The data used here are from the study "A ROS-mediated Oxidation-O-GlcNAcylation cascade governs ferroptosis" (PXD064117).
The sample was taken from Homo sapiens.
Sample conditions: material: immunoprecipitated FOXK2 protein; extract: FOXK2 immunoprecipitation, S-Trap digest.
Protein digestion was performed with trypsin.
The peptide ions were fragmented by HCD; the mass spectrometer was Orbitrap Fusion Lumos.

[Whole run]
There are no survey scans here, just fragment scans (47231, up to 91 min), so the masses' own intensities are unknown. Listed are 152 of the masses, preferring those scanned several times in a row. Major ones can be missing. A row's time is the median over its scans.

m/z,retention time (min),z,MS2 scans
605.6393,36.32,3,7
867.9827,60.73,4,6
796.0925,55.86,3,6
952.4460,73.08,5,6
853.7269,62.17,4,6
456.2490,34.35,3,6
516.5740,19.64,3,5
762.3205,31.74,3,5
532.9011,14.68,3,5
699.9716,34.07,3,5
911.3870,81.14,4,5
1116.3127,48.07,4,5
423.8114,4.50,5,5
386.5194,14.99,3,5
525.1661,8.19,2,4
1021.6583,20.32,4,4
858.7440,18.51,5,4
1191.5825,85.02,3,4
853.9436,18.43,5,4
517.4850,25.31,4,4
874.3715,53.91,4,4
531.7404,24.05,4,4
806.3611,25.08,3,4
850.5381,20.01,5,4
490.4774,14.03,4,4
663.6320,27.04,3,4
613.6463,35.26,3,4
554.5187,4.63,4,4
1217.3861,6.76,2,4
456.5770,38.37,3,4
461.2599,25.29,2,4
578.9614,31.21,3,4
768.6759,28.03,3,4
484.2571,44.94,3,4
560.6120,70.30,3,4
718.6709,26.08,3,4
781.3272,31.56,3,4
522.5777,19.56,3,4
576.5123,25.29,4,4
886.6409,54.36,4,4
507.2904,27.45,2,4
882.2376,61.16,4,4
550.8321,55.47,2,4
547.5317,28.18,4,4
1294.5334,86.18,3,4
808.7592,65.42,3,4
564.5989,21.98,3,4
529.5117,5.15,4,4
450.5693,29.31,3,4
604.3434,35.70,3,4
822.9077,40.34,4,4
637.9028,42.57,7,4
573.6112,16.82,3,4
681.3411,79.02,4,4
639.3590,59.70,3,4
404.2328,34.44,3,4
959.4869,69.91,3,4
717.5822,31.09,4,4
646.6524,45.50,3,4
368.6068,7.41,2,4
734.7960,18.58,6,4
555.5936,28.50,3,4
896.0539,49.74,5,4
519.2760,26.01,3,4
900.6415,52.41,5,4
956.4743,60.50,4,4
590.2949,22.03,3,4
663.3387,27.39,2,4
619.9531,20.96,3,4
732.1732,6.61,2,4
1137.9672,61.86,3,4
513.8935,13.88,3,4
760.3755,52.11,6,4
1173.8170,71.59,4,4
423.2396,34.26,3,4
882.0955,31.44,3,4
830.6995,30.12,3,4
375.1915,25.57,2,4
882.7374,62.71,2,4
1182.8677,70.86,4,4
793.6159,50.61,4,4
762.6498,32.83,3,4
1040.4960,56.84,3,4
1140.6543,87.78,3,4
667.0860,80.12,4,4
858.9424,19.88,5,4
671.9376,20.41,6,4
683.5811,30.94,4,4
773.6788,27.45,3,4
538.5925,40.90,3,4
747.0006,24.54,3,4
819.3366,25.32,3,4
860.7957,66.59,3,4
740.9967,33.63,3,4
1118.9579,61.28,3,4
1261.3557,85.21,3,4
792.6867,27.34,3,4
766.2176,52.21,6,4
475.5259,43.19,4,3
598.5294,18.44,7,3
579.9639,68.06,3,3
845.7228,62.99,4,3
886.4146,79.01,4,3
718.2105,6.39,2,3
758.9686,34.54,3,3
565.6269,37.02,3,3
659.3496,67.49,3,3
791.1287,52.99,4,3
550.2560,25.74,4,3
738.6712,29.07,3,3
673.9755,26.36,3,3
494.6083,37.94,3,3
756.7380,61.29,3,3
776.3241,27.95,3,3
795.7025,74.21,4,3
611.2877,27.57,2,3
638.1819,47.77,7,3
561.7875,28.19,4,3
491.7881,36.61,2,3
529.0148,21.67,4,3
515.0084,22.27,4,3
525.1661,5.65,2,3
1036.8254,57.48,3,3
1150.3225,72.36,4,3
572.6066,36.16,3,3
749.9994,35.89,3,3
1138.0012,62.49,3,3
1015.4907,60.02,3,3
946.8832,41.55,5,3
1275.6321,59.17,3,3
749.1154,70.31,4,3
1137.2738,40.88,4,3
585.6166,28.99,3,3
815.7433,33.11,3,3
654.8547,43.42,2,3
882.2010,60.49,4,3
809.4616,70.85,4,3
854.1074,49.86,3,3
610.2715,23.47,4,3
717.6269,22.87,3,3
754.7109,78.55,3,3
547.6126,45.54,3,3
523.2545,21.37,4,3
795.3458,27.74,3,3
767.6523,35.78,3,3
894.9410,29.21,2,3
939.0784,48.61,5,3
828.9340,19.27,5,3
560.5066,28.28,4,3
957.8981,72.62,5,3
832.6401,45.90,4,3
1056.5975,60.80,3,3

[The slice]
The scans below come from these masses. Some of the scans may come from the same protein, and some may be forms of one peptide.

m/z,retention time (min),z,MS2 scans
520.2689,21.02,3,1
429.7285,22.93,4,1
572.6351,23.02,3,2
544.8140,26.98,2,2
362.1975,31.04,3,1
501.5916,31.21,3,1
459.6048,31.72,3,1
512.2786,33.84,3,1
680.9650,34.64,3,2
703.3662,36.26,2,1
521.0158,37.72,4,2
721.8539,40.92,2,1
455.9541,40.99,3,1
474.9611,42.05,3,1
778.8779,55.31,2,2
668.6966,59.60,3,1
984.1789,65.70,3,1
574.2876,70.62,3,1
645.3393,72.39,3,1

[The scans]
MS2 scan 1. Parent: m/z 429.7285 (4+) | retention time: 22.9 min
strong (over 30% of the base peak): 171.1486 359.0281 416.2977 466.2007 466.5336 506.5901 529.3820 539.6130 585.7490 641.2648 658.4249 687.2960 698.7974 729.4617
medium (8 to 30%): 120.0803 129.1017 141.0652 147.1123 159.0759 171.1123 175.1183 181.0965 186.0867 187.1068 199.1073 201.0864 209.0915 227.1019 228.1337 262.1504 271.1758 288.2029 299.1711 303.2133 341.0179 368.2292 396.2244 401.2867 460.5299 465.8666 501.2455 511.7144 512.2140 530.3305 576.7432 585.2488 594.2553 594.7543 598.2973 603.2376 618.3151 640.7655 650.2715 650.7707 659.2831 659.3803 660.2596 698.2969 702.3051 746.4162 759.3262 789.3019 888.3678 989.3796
Fragment ions:
147.1123 → y1 +K
303.2133 → y2 +R
416.2977 → y3 +I
529.3820 → y4 +I
658.4249 → y5 +E
729.4617 → y6 +A
585.7490 → b10-17^2
129.1017 → a1
Proposed peptides:
* [Carbamidomethyl]-VVDRDSEEAEIIRK	0.40
* VVDRDSE[Carbamidomethyl]EAEIIRK	0.10
* VVDRDSEE[Carbamidomethyl]AEIIRK	0.10
* VVDRD[Carbamidomethyl]SEEAEIIRK	0.10
Too few site-determining ions to place the modification firmly.
Protein: Poly [ADP-ribose] polymerase 1 (PARP1, P09874), if the peptide is right

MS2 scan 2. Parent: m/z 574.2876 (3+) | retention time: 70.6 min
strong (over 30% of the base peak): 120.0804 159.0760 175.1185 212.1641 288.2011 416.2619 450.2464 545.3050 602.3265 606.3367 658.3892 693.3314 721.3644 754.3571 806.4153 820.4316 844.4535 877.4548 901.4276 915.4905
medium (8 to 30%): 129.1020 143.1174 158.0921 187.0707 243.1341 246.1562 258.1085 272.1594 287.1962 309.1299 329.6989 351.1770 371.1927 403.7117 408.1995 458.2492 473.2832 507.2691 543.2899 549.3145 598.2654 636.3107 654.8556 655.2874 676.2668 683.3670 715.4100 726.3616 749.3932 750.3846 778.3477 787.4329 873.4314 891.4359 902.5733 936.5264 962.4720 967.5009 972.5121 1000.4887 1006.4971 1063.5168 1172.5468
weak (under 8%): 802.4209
Fragment ions:
175.1185 → y1 +R
450.2464 → y3 +FQ
636.3107 → y5 +GE
820.4316 → y7 +LA
877.4548 → y8 +G
654.8556 → y12^2
901.4276 → b8
543.2899 → b10^2 +LA
158.0921 → y1-17
802.4209 → y7-18
873.4314 → a8
120.0804 → imm F
Proposed peptides:
* EPWAFRGGLAGEFQR	0.55
Protein: Protein O-GlcNAcase (OGA, O60502), if the peptide is right

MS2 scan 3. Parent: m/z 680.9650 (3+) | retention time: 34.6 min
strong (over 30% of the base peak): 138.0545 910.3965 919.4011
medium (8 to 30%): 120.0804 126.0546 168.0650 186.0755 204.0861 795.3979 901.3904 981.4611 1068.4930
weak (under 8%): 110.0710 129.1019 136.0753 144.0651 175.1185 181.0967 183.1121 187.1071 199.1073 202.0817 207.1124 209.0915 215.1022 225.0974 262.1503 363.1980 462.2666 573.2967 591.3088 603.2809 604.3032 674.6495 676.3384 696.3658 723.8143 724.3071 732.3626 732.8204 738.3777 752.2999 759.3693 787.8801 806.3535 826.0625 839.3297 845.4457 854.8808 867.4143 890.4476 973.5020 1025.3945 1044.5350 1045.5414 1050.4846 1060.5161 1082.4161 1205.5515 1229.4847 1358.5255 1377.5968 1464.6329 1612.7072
Fragment ions:
175.1185 → y1 +R
262.1503 → y2 +S
363.1980 → y3 +T
462.2666 → y4 +V
591.3088 → y5 +E
738.3777 → y6 +F
795.3979 → y7 +G
981.4611 → y9 +AD
1068.4930 → y10 +S
1205.5515 → y11 +H
603.2809 → y11^2
1377.5968 → y13 +GD
1464.6329 → y14 +S
732.8204 → y14^2
806.3535 → y15^2 +F
854.8808 → y16^2 +P
573.2967 → y5-18
1050.4846 → y10-18
723.8143 → y14-18^2
724.3071 → y14-17^2
209.0915 → b2-18
752.2999 → b7-18
839.3297 → b8-18
1025.3945 → b10-18
1082.4161 → b11-18
1229.4847 → b12-18
1358.5255 → b13-18
199.1073 → a2
138.0545 → oxonium HexNAc fragment
144.0651 → oxonium HexNAc fragment
168.0650 → oxonium HexNAc-2H2O
186.0755 → oxonium HexNAc-H2O
204.0861 → oxonium HexNAc
919.4011 → Y0^2
225.0974 → HS internal
110.0710 → imm H
120.0804 → imm F
Proposed peptides:
* EPFSGDHSADGFEVTSR with O-linked sugar of composition HexNAc1 (+203.079 Da) (unlocalised)	0.90
Protein: Amphiregulin (AREG, P15514)

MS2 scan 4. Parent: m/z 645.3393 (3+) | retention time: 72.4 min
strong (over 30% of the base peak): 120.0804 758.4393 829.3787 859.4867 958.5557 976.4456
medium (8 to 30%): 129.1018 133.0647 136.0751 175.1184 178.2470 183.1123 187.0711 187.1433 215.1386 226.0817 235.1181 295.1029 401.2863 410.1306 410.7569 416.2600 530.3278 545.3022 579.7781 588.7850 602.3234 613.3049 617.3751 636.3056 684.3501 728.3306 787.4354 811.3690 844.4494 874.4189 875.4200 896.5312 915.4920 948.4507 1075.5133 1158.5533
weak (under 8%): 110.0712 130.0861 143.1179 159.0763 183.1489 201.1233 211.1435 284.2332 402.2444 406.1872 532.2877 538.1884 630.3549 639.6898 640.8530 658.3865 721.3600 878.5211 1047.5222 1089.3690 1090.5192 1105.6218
Fragment ions:
175.1184 → y1 +R
401.2863 → y3 +IL
530.3278 → y4 +E
758.4393 → y6 +LD
859.4867 → y7 +T
958.5557 → y8 +V
1105.6218 → y9 +F
187.0711 → b2 +DA
613.3049 → b6
728.3306 → b7 +D
829.3787 → b8 +T
976.4456 → b9 +F
1075.5133 → b10 +V
588.7850 → b11^2 +T
811.3690 → b8-18
406.1872 → b8-18^2
1158.5533 → b11-18
579.7781 → b11-18^2
159.0763 → a2
948.4507 → a9
1047.5222 → a10
183.1123 → VT-18 internal
187.1433 → TL-28 internal
201.1233 → VT internal
215.1386 → TL internal
120.0804 → imm F
Proposed peptides:
* DAVRGNDTFVTLDEILR	0.99
Protein: Double-strand break repair protein MRE11 (MRE11, P49959)

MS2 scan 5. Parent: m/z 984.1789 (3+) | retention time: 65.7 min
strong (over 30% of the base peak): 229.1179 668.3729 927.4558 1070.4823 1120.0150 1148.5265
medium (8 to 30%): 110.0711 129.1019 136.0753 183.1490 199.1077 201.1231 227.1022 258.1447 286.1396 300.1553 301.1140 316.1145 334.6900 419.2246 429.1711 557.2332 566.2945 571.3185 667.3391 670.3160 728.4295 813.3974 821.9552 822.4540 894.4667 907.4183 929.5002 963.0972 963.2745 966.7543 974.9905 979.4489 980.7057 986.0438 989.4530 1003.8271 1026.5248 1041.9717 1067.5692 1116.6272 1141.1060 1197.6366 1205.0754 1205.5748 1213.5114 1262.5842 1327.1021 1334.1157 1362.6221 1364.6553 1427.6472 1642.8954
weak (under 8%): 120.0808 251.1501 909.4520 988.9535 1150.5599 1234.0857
Fragment ions:
728.4295 → y7
1116.6272 → y11
1642.8954 → y17
821.9552 → y17^2
929.5002 → y19^2 +SQ
986.0438 → y20^2 +I
1067.5692 → y21^2 +Y
1141.1060 → y22^2 +F
1197.6366 → y23^2 +L
301.1140 → b2 +NE[Carbamidomethyl]
429.1711 → b3 +Q
557.2332 → b4 +Q
670.3160 → b5 +L
129.1019 → y1-18
120.0808 → imm F
136.0753 → imm Y
822.4540 → y17^2 isotope
Proposed peptides:
* NE[Carbamidomethyl]QQLFYISQPGSSVVTSLSPGEAVKK	0.30
* [Carbamidomethyl]-NEQQLFYISQPGSSVVTSLSPGEAVKK	0.05
Too few site-determining ions to place the modification firmly.
Protein: Double-strand break repair protein MRE11 (MRE11, P49959), if the peptide is right

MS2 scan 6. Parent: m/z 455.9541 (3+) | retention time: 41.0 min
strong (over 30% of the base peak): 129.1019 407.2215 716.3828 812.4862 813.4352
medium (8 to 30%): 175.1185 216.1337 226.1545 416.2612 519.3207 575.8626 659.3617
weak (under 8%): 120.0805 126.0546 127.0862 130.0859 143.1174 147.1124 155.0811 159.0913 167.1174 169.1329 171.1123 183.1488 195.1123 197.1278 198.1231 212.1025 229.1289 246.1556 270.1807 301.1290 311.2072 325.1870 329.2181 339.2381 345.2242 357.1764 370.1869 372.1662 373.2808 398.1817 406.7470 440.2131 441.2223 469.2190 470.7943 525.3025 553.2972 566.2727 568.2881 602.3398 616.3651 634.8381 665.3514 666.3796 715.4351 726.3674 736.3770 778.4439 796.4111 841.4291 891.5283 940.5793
Fragment ions:
147.1124 → y1 +K
373.2808 → y3 +LI
616.3651 → y5 +QD
715.4351 → y6 +V
812.4862 → y7 +P
406.7470 → y7^2
940.5793 → y8 +K
470.7943 → y8^2
519.3207 → y9^2 +P
575.8626 → y10^2 +L
216.1337 → b2 +SK
329.2181 → b3 +L
129.1019 → y1-18
130.0859 → y1-17
198.1231 → b2-18
311.2072 → b3-18
Proposed peptides:
* SKLPKPVQDLIK	0.99
Protein: Poly [ADP-ribose] polymerase 1 (PARP1, P09874)

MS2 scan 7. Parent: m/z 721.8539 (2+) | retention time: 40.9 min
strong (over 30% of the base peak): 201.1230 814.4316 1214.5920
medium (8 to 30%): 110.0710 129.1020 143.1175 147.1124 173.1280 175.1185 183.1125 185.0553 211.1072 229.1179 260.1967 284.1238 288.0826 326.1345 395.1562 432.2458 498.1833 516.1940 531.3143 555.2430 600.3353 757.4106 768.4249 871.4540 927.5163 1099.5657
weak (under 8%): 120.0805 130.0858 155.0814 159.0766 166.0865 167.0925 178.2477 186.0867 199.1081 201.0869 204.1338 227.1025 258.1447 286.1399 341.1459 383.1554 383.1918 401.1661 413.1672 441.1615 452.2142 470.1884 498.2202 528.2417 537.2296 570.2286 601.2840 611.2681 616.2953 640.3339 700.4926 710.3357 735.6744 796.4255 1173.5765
Fragment ions:
147.1124 → y1 +K
260.1967 → y2 +I
432.2458 → y4 +GD
531.3143 → y5 +V
757.4106 → y7 +PE
814.4316 → y8 +G
927.5163 → y9 +L
1099.5657 → y10 +D[Carbamidomethyl]
1214.5920 → y11 +D
229.1179 → b2 +EV
516.1940 → b4 +DD[Carbamidomethyl]
129.1020 → y1-18
130.0858 → y1-17
796.4255 → y8-18
211.1072 → b2-18
326.1345 → b3-18
498.1833 → b4-18
611.2681 → b5-18
201.1230 → a2
155.0814 → GP internal
199.1081 → PE-28 internal
227.1025 → PE internal
258.1447 → D[Carbamidomethyl]L-28 internal
284.1238 → GPE internal
286.1399 → D[Carbamidomethyl]L internal
288.0826 → DD[Carbamidomethyl] internal
383.1918 → GPEV internal
401.1661 → DD[Carbamidomethyl]L internal
498.2202 → PEVGD internal
Proposed peptides:
* EVDD[Carbamidomethyl]LGPEVGDIK	0.45
* EVD[Carbamidomethyl]DLGPEVGDIK	0.30
Too few site-determining ions to place the modification firmly.
Protein: ATP-dependent RNA helicase DHX15 (DHX15, O43143), if the peptide is right

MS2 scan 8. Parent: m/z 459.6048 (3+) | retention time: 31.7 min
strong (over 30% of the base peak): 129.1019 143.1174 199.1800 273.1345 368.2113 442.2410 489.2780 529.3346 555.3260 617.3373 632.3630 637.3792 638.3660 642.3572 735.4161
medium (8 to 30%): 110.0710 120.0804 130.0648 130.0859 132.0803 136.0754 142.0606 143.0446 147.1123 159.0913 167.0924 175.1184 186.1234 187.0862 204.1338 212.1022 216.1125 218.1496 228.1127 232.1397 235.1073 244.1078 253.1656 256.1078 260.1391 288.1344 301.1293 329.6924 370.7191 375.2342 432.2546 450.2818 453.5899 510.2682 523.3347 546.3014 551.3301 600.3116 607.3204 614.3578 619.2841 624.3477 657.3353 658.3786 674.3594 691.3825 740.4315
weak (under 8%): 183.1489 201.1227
Fragment ions: none made
Proposed peptides: unassigned

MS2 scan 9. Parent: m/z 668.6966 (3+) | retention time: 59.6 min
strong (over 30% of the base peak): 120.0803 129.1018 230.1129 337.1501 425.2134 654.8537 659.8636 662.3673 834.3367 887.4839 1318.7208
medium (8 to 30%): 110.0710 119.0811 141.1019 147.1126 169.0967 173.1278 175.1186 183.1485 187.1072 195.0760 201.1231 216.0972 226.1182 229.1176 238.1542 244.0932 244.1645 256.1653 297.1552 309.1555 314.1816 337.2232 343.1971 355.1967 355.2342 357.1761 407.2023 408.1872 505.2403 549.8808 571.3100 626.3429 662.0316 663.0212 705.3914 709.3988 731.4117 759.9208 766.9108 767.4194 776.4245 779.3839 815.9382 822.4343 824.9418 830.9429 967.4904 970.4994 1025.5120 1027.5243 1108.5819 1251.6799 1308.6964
Fragment ions:
147.1126 → y1 +K
1108.5819 → y9
1318.7208 → y11 +PL
659.8636 → y11^2
709.3988 → y12^2 +V
766.9108 → y13^2 +D
830.9429 → y14^2 +Q
887.4839 → y15^2 +L
230.1129 → b2 +TQ
343.1971 → b3 +L
129.1018 → y1-18
776.4245 → y6-18
822.4343 → y14-17^2
357.1761 → LQD internal
767.4194 → y13^2 isotope
Proposed peptides:
* TQLQDVPLGEKIEEIYK with an M+1 precursor	0.90
Protein: Lysine-specific histone demethylase 2 (KDM1B, Q8NB78)

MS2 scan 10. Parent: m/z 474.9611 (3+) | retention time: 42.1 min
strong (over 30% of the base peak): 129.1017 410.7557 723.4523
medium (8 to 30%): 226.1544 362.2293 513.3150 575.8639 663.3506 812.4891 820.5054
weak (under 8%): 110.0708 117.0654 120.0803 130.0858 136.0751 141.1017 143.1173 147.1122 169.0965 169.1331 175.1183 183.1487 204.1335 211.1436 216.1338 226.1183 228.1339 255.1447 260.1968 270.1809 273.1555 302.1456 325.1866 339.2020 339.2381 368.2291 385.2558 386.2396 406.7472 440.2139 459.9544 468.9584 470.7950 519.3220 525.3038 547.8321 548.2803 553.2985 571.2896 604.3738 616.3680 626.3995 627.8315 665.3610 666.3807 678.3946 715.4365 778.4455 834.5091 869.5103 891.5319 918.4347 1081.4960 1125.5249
Fragment ions:
147.1122 → y1 +K
260.1968 → y2 +I
616.3680 → y5 +QDL
715.4365 → y6 +V
812.4891 → y7 +P
406.7472 → y7^2
470.7950 → y8^2 +K
519.3220 → y9^2 +P
575.8639 → y10^2 +L
273.1555 → b2 +[Carbamidomethyl]-SK
386.2396 → b3 +L
129.1017 → y1-18
130.0858 → y1-17
255.1447 → b2-18
368.2291 → b3-18
117.0654 → a1
468.9584 → prec-18^3
Proposed peptides:
* [Carbamidomethyl]-SKLPKPVQDLIK	0.40
* SK[Carbamidomethyl]LPKPVQDLIK	0.30
Too few site-determining ions to place the modification firmly.
Protein: Poly [ADP-ribose] polymerase 1 (PARP1, P09874), if the peptide is right

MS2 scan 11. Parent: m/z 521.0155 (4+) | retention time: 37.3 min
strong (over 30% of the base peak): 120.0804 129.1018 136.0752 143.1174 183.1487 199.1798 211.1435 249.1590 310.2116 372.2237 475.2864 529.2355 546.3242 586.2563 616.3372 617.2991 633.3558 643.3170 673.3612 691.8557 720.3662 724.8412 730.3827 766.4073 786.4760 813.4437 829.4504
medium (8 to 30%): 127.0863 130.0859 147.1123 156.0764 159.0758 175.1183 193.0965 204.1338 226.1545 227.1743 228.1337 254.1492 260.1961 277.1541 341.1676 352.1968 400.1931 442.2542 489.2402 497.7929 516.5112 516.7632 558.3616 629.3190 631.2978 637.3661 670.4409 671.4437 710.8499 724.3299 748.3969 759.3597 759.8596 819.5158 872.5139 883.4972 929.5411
Fragment ions:
147.1123 → y1 +K
260.1961 → y2 +L
475.2864 → y4 +SQ
546.3242 → y5 +A
633.3558 → y6 +S
691.8557 → y12^2
748.3969 → y13^2 +L
400.1931 → b3 +NRE
586.2563 → b4 +E[Carbamidomethyl]
643.3170 → b10^2
724.8412 → b11^2 +Y
129.1018 → y1-18
130.0859 → y1-17
341.1676 → b5-18^2
759.3597 → b12-18^2
516.5112 → prec-18^4
516.7632 → prec-17^4
120.0804 → imm F
136.0752 → imm Y
759.8596 → b12-18^2 isotope
Proposed peptides:
* NREE[Carbamidomethyl]LGFRPEYSASQLK	0.40
* NREELGFRPE[Carbamidomethyl]YSASQLK	0.15
* [Carbamidomethyl]-NREELGFRPEYSASQLK	0.05
* NRE[Carbamidomethyl]ELGFRPEYSASQLK	0.05
Too few site-determining ions to place the modification firmly.
Protein: Poly [ADP-ribose] polymerase 1 (PARP1, P09874), if the peptide is right

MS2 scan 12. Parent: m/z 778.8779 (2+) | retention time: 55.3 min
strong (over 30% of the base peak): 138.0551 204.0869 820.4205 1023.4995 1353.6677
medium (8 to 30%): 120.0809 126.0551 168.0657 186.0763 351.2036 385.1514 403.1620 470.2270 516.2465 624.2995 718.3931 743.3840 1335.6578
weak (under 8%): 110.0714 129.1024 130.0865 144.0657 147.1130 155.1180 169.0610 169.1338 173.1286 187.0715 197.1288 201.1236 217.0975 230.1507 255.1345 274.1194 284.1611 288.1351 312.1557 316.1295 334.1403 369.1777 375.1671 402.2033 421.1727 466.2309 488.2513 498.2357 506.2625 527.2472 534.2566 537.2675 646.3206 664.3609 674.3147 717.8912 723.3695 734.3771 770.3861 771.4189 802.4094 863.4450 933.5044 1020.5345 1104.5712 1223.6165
Fragment ions:
147.1130 → y1 +K
351.2036 → y3 +GF
466.2309 → y4 +D
537.2675 → y5 +A
624.2995 → y6 +S
723.3695 → y7 +V
820.4205 → y8 +P
933.5044 → y9 +I
1020.5345 → y10 +S
187.0715 → b2 +EG
334.1403 → b3 +F
421.1727 → b4 +S
534.2566 → b5 +I
129.1024 → y1-18
130.0865 → y1-17
802.4094 → y8-18
402.2033 → y8-17^2
169.0610 → b2-18
316.1295 → b3-18
403.1620 → b4-18
516.2465 → b5-18
506.2625 → a5
138.0551 → oxonium HexNAc fragment
144.0657 → oxonium HexNAc fragment
168.0657 → oxonium HexNAc-2H2O
186.0763 → oxonium HexNAc-H2O
204.0869 → oxonium HexNAc
1353.6677 → Y0
169.1338 → PV-28 internal
173.1286 → SI-28 internal
197.1288 → PV internal
201.1236 → SI internal
284.1611 → PVS internal
470.2270 → PVSAD internal
527.2472 → PVSADG internal
120.0809 → imm F
Proposed peptides:
* EGFSIPVSADGFK with O-linked sugar of composition HexNAc1 (+203.079 Da); the site is not settled	0.90
Protein: RanBP2-like and GRIP domain-containing protein 3 (RGPD3, A6NKT7) (or a close relative)

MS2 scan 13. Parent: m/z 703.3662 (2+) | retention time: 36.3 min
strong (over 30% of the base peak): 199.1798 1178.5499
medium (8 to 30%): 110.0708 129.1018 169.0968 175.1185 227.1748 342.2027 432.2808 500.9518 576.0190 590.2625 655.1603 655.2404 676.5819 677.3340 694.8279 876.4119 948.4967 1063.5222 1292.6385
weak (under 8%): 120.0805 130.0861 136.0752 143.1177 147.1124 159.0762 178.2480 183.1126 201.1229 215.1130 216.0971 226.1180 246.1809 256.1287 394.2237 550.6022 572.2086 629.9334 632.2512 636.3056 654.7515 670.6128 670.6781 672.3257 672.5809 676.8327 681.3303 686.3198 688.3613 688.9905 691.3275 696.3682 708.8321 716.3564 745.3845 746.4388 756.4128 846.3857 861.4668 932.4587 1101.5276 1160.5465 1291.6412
Fragment ions:
147.1124 → y1 +K
246.1809 → y2 +V
432.2808 → y4 +SV
746.4388 → y7 +SNL
861.4668 → y8 +D
948.4967 → y9 +S
1063.5222 → y10 +D
1178.5499 → y11 +D
1291.6412 → y12 +L
227.1748 → b2 +IL
342.2027 → b3 +D
129.1018 → y1-18
130.0861 → y1-17
1160.5465 → y11-18
199.1798 → a2
183.1126 → LS-18 internal
201.1229 → LS internal
1292.6385 → y12 isotope
Proposed peptides:
* ILDDSDSNLSVVK with an M+1 precursor	0.50
* IIDDSDSNLSVVK with an M+1 precursor	0.50
I/L variants: identical fragment masses.
Protein: RanBP2-like and GRIP domain-containing protein 3 (RGPD3, A6NKT7) (or a close relative)

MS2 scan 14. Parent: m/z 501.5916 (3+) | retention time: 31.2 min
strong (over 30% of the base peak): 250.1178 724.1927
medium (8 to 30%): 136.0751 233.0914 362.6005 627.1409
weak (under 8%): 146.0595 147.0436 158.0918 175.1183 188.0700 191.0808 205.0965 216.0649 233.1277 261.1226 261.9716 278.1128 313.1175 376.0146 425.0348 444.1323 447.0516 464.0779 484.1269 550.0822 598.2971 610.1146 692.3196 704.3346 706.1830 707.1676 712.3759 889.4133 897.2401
Fragment ions:
692.3196 → y7
712.3759 → b6
598.2971 → b11-17^2
Proposed peptides:
* HQSFVLVGE[Carbamidomethyl]TGSGK	0.35
Protein: ATP-dependent RNA helicase DHX15 (DHX15, O43143), if the peptide is right

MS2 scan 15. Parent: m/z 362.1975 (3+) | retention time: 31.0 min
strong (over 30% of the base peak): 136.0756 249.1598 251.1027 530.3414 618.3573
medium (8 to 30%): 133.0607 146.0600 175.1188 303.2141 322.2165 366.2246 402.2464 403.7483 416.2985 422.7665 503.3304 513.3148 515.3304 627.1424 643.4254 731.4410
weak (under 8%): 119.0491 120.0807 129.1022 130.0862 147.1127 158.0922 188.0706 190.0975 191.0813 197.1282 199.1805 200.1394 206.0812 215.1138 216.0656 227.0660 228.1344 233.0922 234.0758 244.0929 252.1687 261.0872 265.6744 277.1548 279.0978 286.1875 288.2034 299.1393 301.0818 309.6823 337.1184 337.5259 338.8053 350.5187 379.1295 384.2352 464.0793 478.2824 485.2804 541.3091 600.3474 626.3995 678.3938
Fragment ions:
147.1127 → y1 +K
303.2141 → y2 +R
416.2985 → y3 +I
530.3414 → y4 +N
265.6744 → y4^2
643.4254 → y5 +I
322.2165 → y5^2
403.7483 → y6^2 +Y
485.2804 → y7^2 +Y
279.0978 → b2 +DY
129.1022 → y1-18
130.0862 → y1-17
286.1875 → y2-17
200.1394 → y3-17^2
513.3148 → y4-17
626.3995 → y5-17
261.0872 → b2-18
251.1027 → a2
228.1344 → IN internal
249.1598 → YI-28 internal
277.1548 → YI internal
384.2352 → NIR internal
136.0756 → imm Y
Proposed peptides:
* DYYINIRK	0.99
Protein: ATP-dependent RNA helicase DHX15 (DHX15, O43143)

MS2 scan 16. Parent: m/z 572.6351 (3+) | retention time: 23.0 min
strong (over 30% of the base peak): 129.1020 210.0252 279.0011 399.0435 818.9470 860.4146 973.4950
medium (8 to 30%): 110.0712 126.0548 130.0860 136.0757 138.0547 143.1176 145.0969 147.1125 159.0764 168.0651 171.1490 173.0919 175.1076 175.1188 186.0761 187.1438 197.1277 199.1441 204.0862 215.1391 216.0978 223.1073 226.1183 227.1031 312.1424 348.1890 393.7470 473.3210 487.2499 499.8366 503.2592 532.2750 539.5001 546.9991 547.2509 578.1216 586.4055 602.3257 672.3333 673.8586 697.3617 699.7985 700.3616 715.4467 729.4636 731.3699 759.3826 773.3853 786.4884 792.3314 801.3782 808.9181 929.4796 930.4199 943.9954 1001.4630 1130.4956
Fragment ions: none made
Proposed peptides: not identified

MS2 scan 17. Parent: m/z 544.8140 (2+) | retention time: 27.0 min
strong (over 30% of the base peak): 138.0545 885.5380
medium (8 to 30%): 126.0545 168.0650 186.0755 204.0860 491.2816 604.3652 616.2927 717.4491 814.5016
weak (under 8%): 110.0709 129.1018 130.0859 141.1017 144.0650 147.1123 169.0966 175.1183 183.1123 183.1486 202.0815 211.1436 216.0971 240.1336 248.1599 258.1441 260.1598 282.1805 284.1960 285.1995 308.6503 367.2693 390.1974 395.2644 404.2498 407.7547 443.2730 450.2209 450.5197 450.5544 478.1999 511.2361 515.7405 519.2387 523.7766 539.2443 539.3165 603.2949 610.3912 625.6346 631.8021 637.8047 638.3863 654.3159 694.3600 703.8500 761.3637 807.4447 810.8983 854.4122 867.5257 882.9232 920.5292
Fragment ions:
147.1123 → y1 +K
248.1599 → y2 +T
404.2498 → y4 +GV
491.2816 → y5 +S
604.3652 → y6 +I
717.4491 → y7 +I
814.5016 → y8 +P
407.7547 → y8^2
169.0966 → b2 +AP
282.1805 → b3 +I
395.2644 → b4 +I
539.3165 → b6 +SG
638.3863 → b7 +V
129.1018 → y1-18
130.0859 → y1-17
141.1017 → a2
367.2693 → a4
610.3912 → a7
138.0545 → oxonium HexNAc fragment
144.0650 → oxonium HexNAc fragment
168.0650 → oxonium HexNAc-2H2O
186.0755 → oxonium HexNAc-H2O
204.0860 → oxonium HexNAc
443.2730 → Y0^2
885.5380 → Y0
183.1486 → PI-28 internal
211.1436 → PI internal
240.1336 → ISG-18 internal
258.1441 → ISG internal
Proposed peptides:
* APIISGVTK with O-linked sugar of composition HexNAc1 (+203.079 Da) (unlocalised)	0.90
Protein: Tubulin polymerization-promoting protein (TPPP, O94811)

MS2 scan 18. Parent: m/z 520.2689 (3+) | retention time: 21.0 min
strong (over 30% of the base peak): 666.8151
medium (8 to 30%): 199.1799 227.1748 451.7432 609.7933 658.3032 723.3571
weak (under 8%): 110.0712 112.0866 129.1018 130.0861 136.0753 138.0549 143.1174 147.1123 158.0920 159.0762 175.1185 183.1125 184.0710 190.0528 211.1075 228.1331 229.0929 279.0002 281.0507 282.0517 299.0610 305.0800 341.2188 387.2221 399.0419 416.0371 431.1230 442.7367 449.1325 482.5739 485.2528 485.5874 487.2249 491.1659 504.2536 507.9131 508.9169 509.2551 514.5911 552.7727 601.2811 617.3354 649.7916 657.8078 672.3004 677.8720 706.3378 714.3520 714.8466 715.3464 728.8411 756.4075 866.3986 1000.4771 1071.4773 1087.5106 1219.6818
Fragment ions:
175.1185 → y1 +R
504.2536 → y4 +QNS
617.3354 → y5 +L
387.2221 → y6^2 +R
451.7432 → y7^2 +E
509.2551 → y8^2 +D
552.7727 → y9^2 +S
609.7933 → y10^2 +N
666.8151 → y11^2 +N
723.3571 → y12^2 +L
482.5739 → y12^3
227.1748 → b2 +LL
341.2188 → b3 +N
158.0920 → y1-17
487.2249 → y4-17
756.4075 → y6-17
442.7367 → y7-18^2
1000.4771 → y8-17
1087.5106 → y9-17
601.2811 → y10-17^2
657.8078 → y11-18^2
658.3032 → y11-17^2
714.3520 → y12-18^2
714.8466 → y12-17^2
199.1799 → a2
514.5911 → prec-17^3
228.1331 → LN internal
229.0929 → NN internal
112.0866 → imm R-17
715.3464 → y12-17^2 isotope
Proposed peptides:
* LLNNSDERLQNSR	0.99
Protein: AT-rich interactive domain-containing protein 4B (ARID4B, Q4LE39)

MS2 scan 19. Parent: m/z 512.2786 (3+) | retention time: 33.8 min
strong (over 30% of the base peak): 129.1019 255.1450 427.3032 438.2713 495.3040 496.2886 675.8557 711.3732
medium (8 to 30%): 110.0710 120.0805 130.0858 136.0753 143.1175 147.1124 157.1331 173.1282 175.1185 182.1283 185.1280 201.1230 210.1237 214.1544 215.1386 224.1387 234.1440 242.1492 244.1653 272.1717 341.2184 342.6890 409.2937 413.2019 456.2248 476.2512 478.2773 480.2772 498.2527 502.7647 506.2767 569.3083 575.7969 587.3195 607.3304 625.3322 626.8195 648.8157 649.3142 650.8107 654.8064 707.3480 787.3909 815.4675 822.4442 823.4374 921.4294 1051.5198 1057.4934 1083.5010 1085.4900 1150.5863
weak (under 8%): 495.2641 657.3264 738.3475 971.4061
Fragment ions:
147.1124 → y1 +K
234.1440 → y2 +S
480.2772 → y4 +FV
822.4442 → y6 +E[Carbamidomethyl]R
1051.5198 → y8 +ND
1150.5863 → y9 +V
575.7969 → y9^2
625.3322 → y10^2 +V
675.8557 → y11^2 +T
711.3732 → y12^2 +A
185.1280 → b2 +LA
129.1019 → y1-18
130.0858 → y1-17
157.1331 → a2
506.2767 → prec-18^3
120.0805 → imm F
Proposed peptides:
* LATVVNDE[Carbamidomethyl]RFVSK	0.70
Protein: Pre-mRNA-splicing factor SYF1 (XAB2, Q9HCS7), if the peptide is right

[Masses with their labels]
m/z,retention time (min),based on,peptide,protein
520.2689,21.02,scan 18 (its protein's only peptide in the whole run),LLNNSDERLQNSR,ARID4B (rests on one peptide)
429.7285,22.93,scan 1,[Carbamidomethyl]-VVDRDSEEAEIIRK (only a guess),"PARP1, if the peptide is right"
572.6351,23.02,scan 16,unknown,-
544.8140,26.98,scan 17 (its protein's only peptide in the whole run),APIISGVTK with O-linked sugar of composition HexNAc1 (+203.079 Da); the site is not settled,TPPP (rests on one peptide)
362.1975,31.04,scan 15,DYYINIRK,DHX15
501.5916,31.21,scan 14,HQSFVLVGE[Carbamidomethyl]TGSGK (only a guess),"DHX15, if the peptide is right"
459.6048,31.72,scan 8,unknown,-
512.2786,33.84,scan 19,LATVVNDE[Carbamidomethyl]RFVSK (uncertain),"XAB2, if the peptide is right"
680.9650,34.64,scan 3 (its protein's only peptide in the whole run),EPFSGDHSADGFEVTSR + O-linked sugar of composition HexNAc1 (+203.079 Da) (site open),AREG (rests on one peptide)
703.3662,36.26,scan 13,ILDDSDSNLSVVK with an M+1 precursor (I or L uncertain),RGPD3 (or a close relative)
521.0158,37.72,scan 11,NREE[Carbamidomethyl]LGFRPEYSASQLK (only a guess),"PARP1, if the peptide is right"
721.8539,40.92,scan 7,EVDD[Carbamidomethyl]LGPEVGDIK (only a guess),"DHX15, if the peptide is right"
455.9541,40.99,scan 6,SKLPKPVQDLIK,PARP1
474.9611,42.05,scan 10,[Carbamidomethyl]-SKLPKPVQDLIK (only a guess),"PARP1, if the peptide is right"
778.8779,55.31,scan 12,EGFSIPVSADGFK with O-linked sugar of composition HexNAc1 (+203.079 Da); the site is not settled,RGPD3 (or a close relative)
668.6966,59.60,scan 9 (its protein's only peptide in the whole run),TQLQDVPLGEKIEEIYK with an M+1 precursor,KDM1B (rests on one peptide)
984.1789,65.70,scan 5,NE[Carbamidomethyl]QQLFYISQPGSSVVTSLSPGEAVKK (only a guess),"MRE11, if the peptide is right"
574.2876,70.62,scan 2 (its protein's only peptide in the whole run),EPWAFRGGLAGEFQR (uncertain),"OGA, if the peptide is right (rests on one peptide)"
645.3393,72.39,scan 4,DAVRGNDTFVTLDEILR,MRE11

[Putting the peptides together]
- Scans 12 and 13: 2 peptides of RanBP2-like and GRIP domain-containing protein 3 (RGPD3, A6NKT7). These scans cover residues 722-734 and 912-924 of its 1758 residues. Each could also come from a close relative.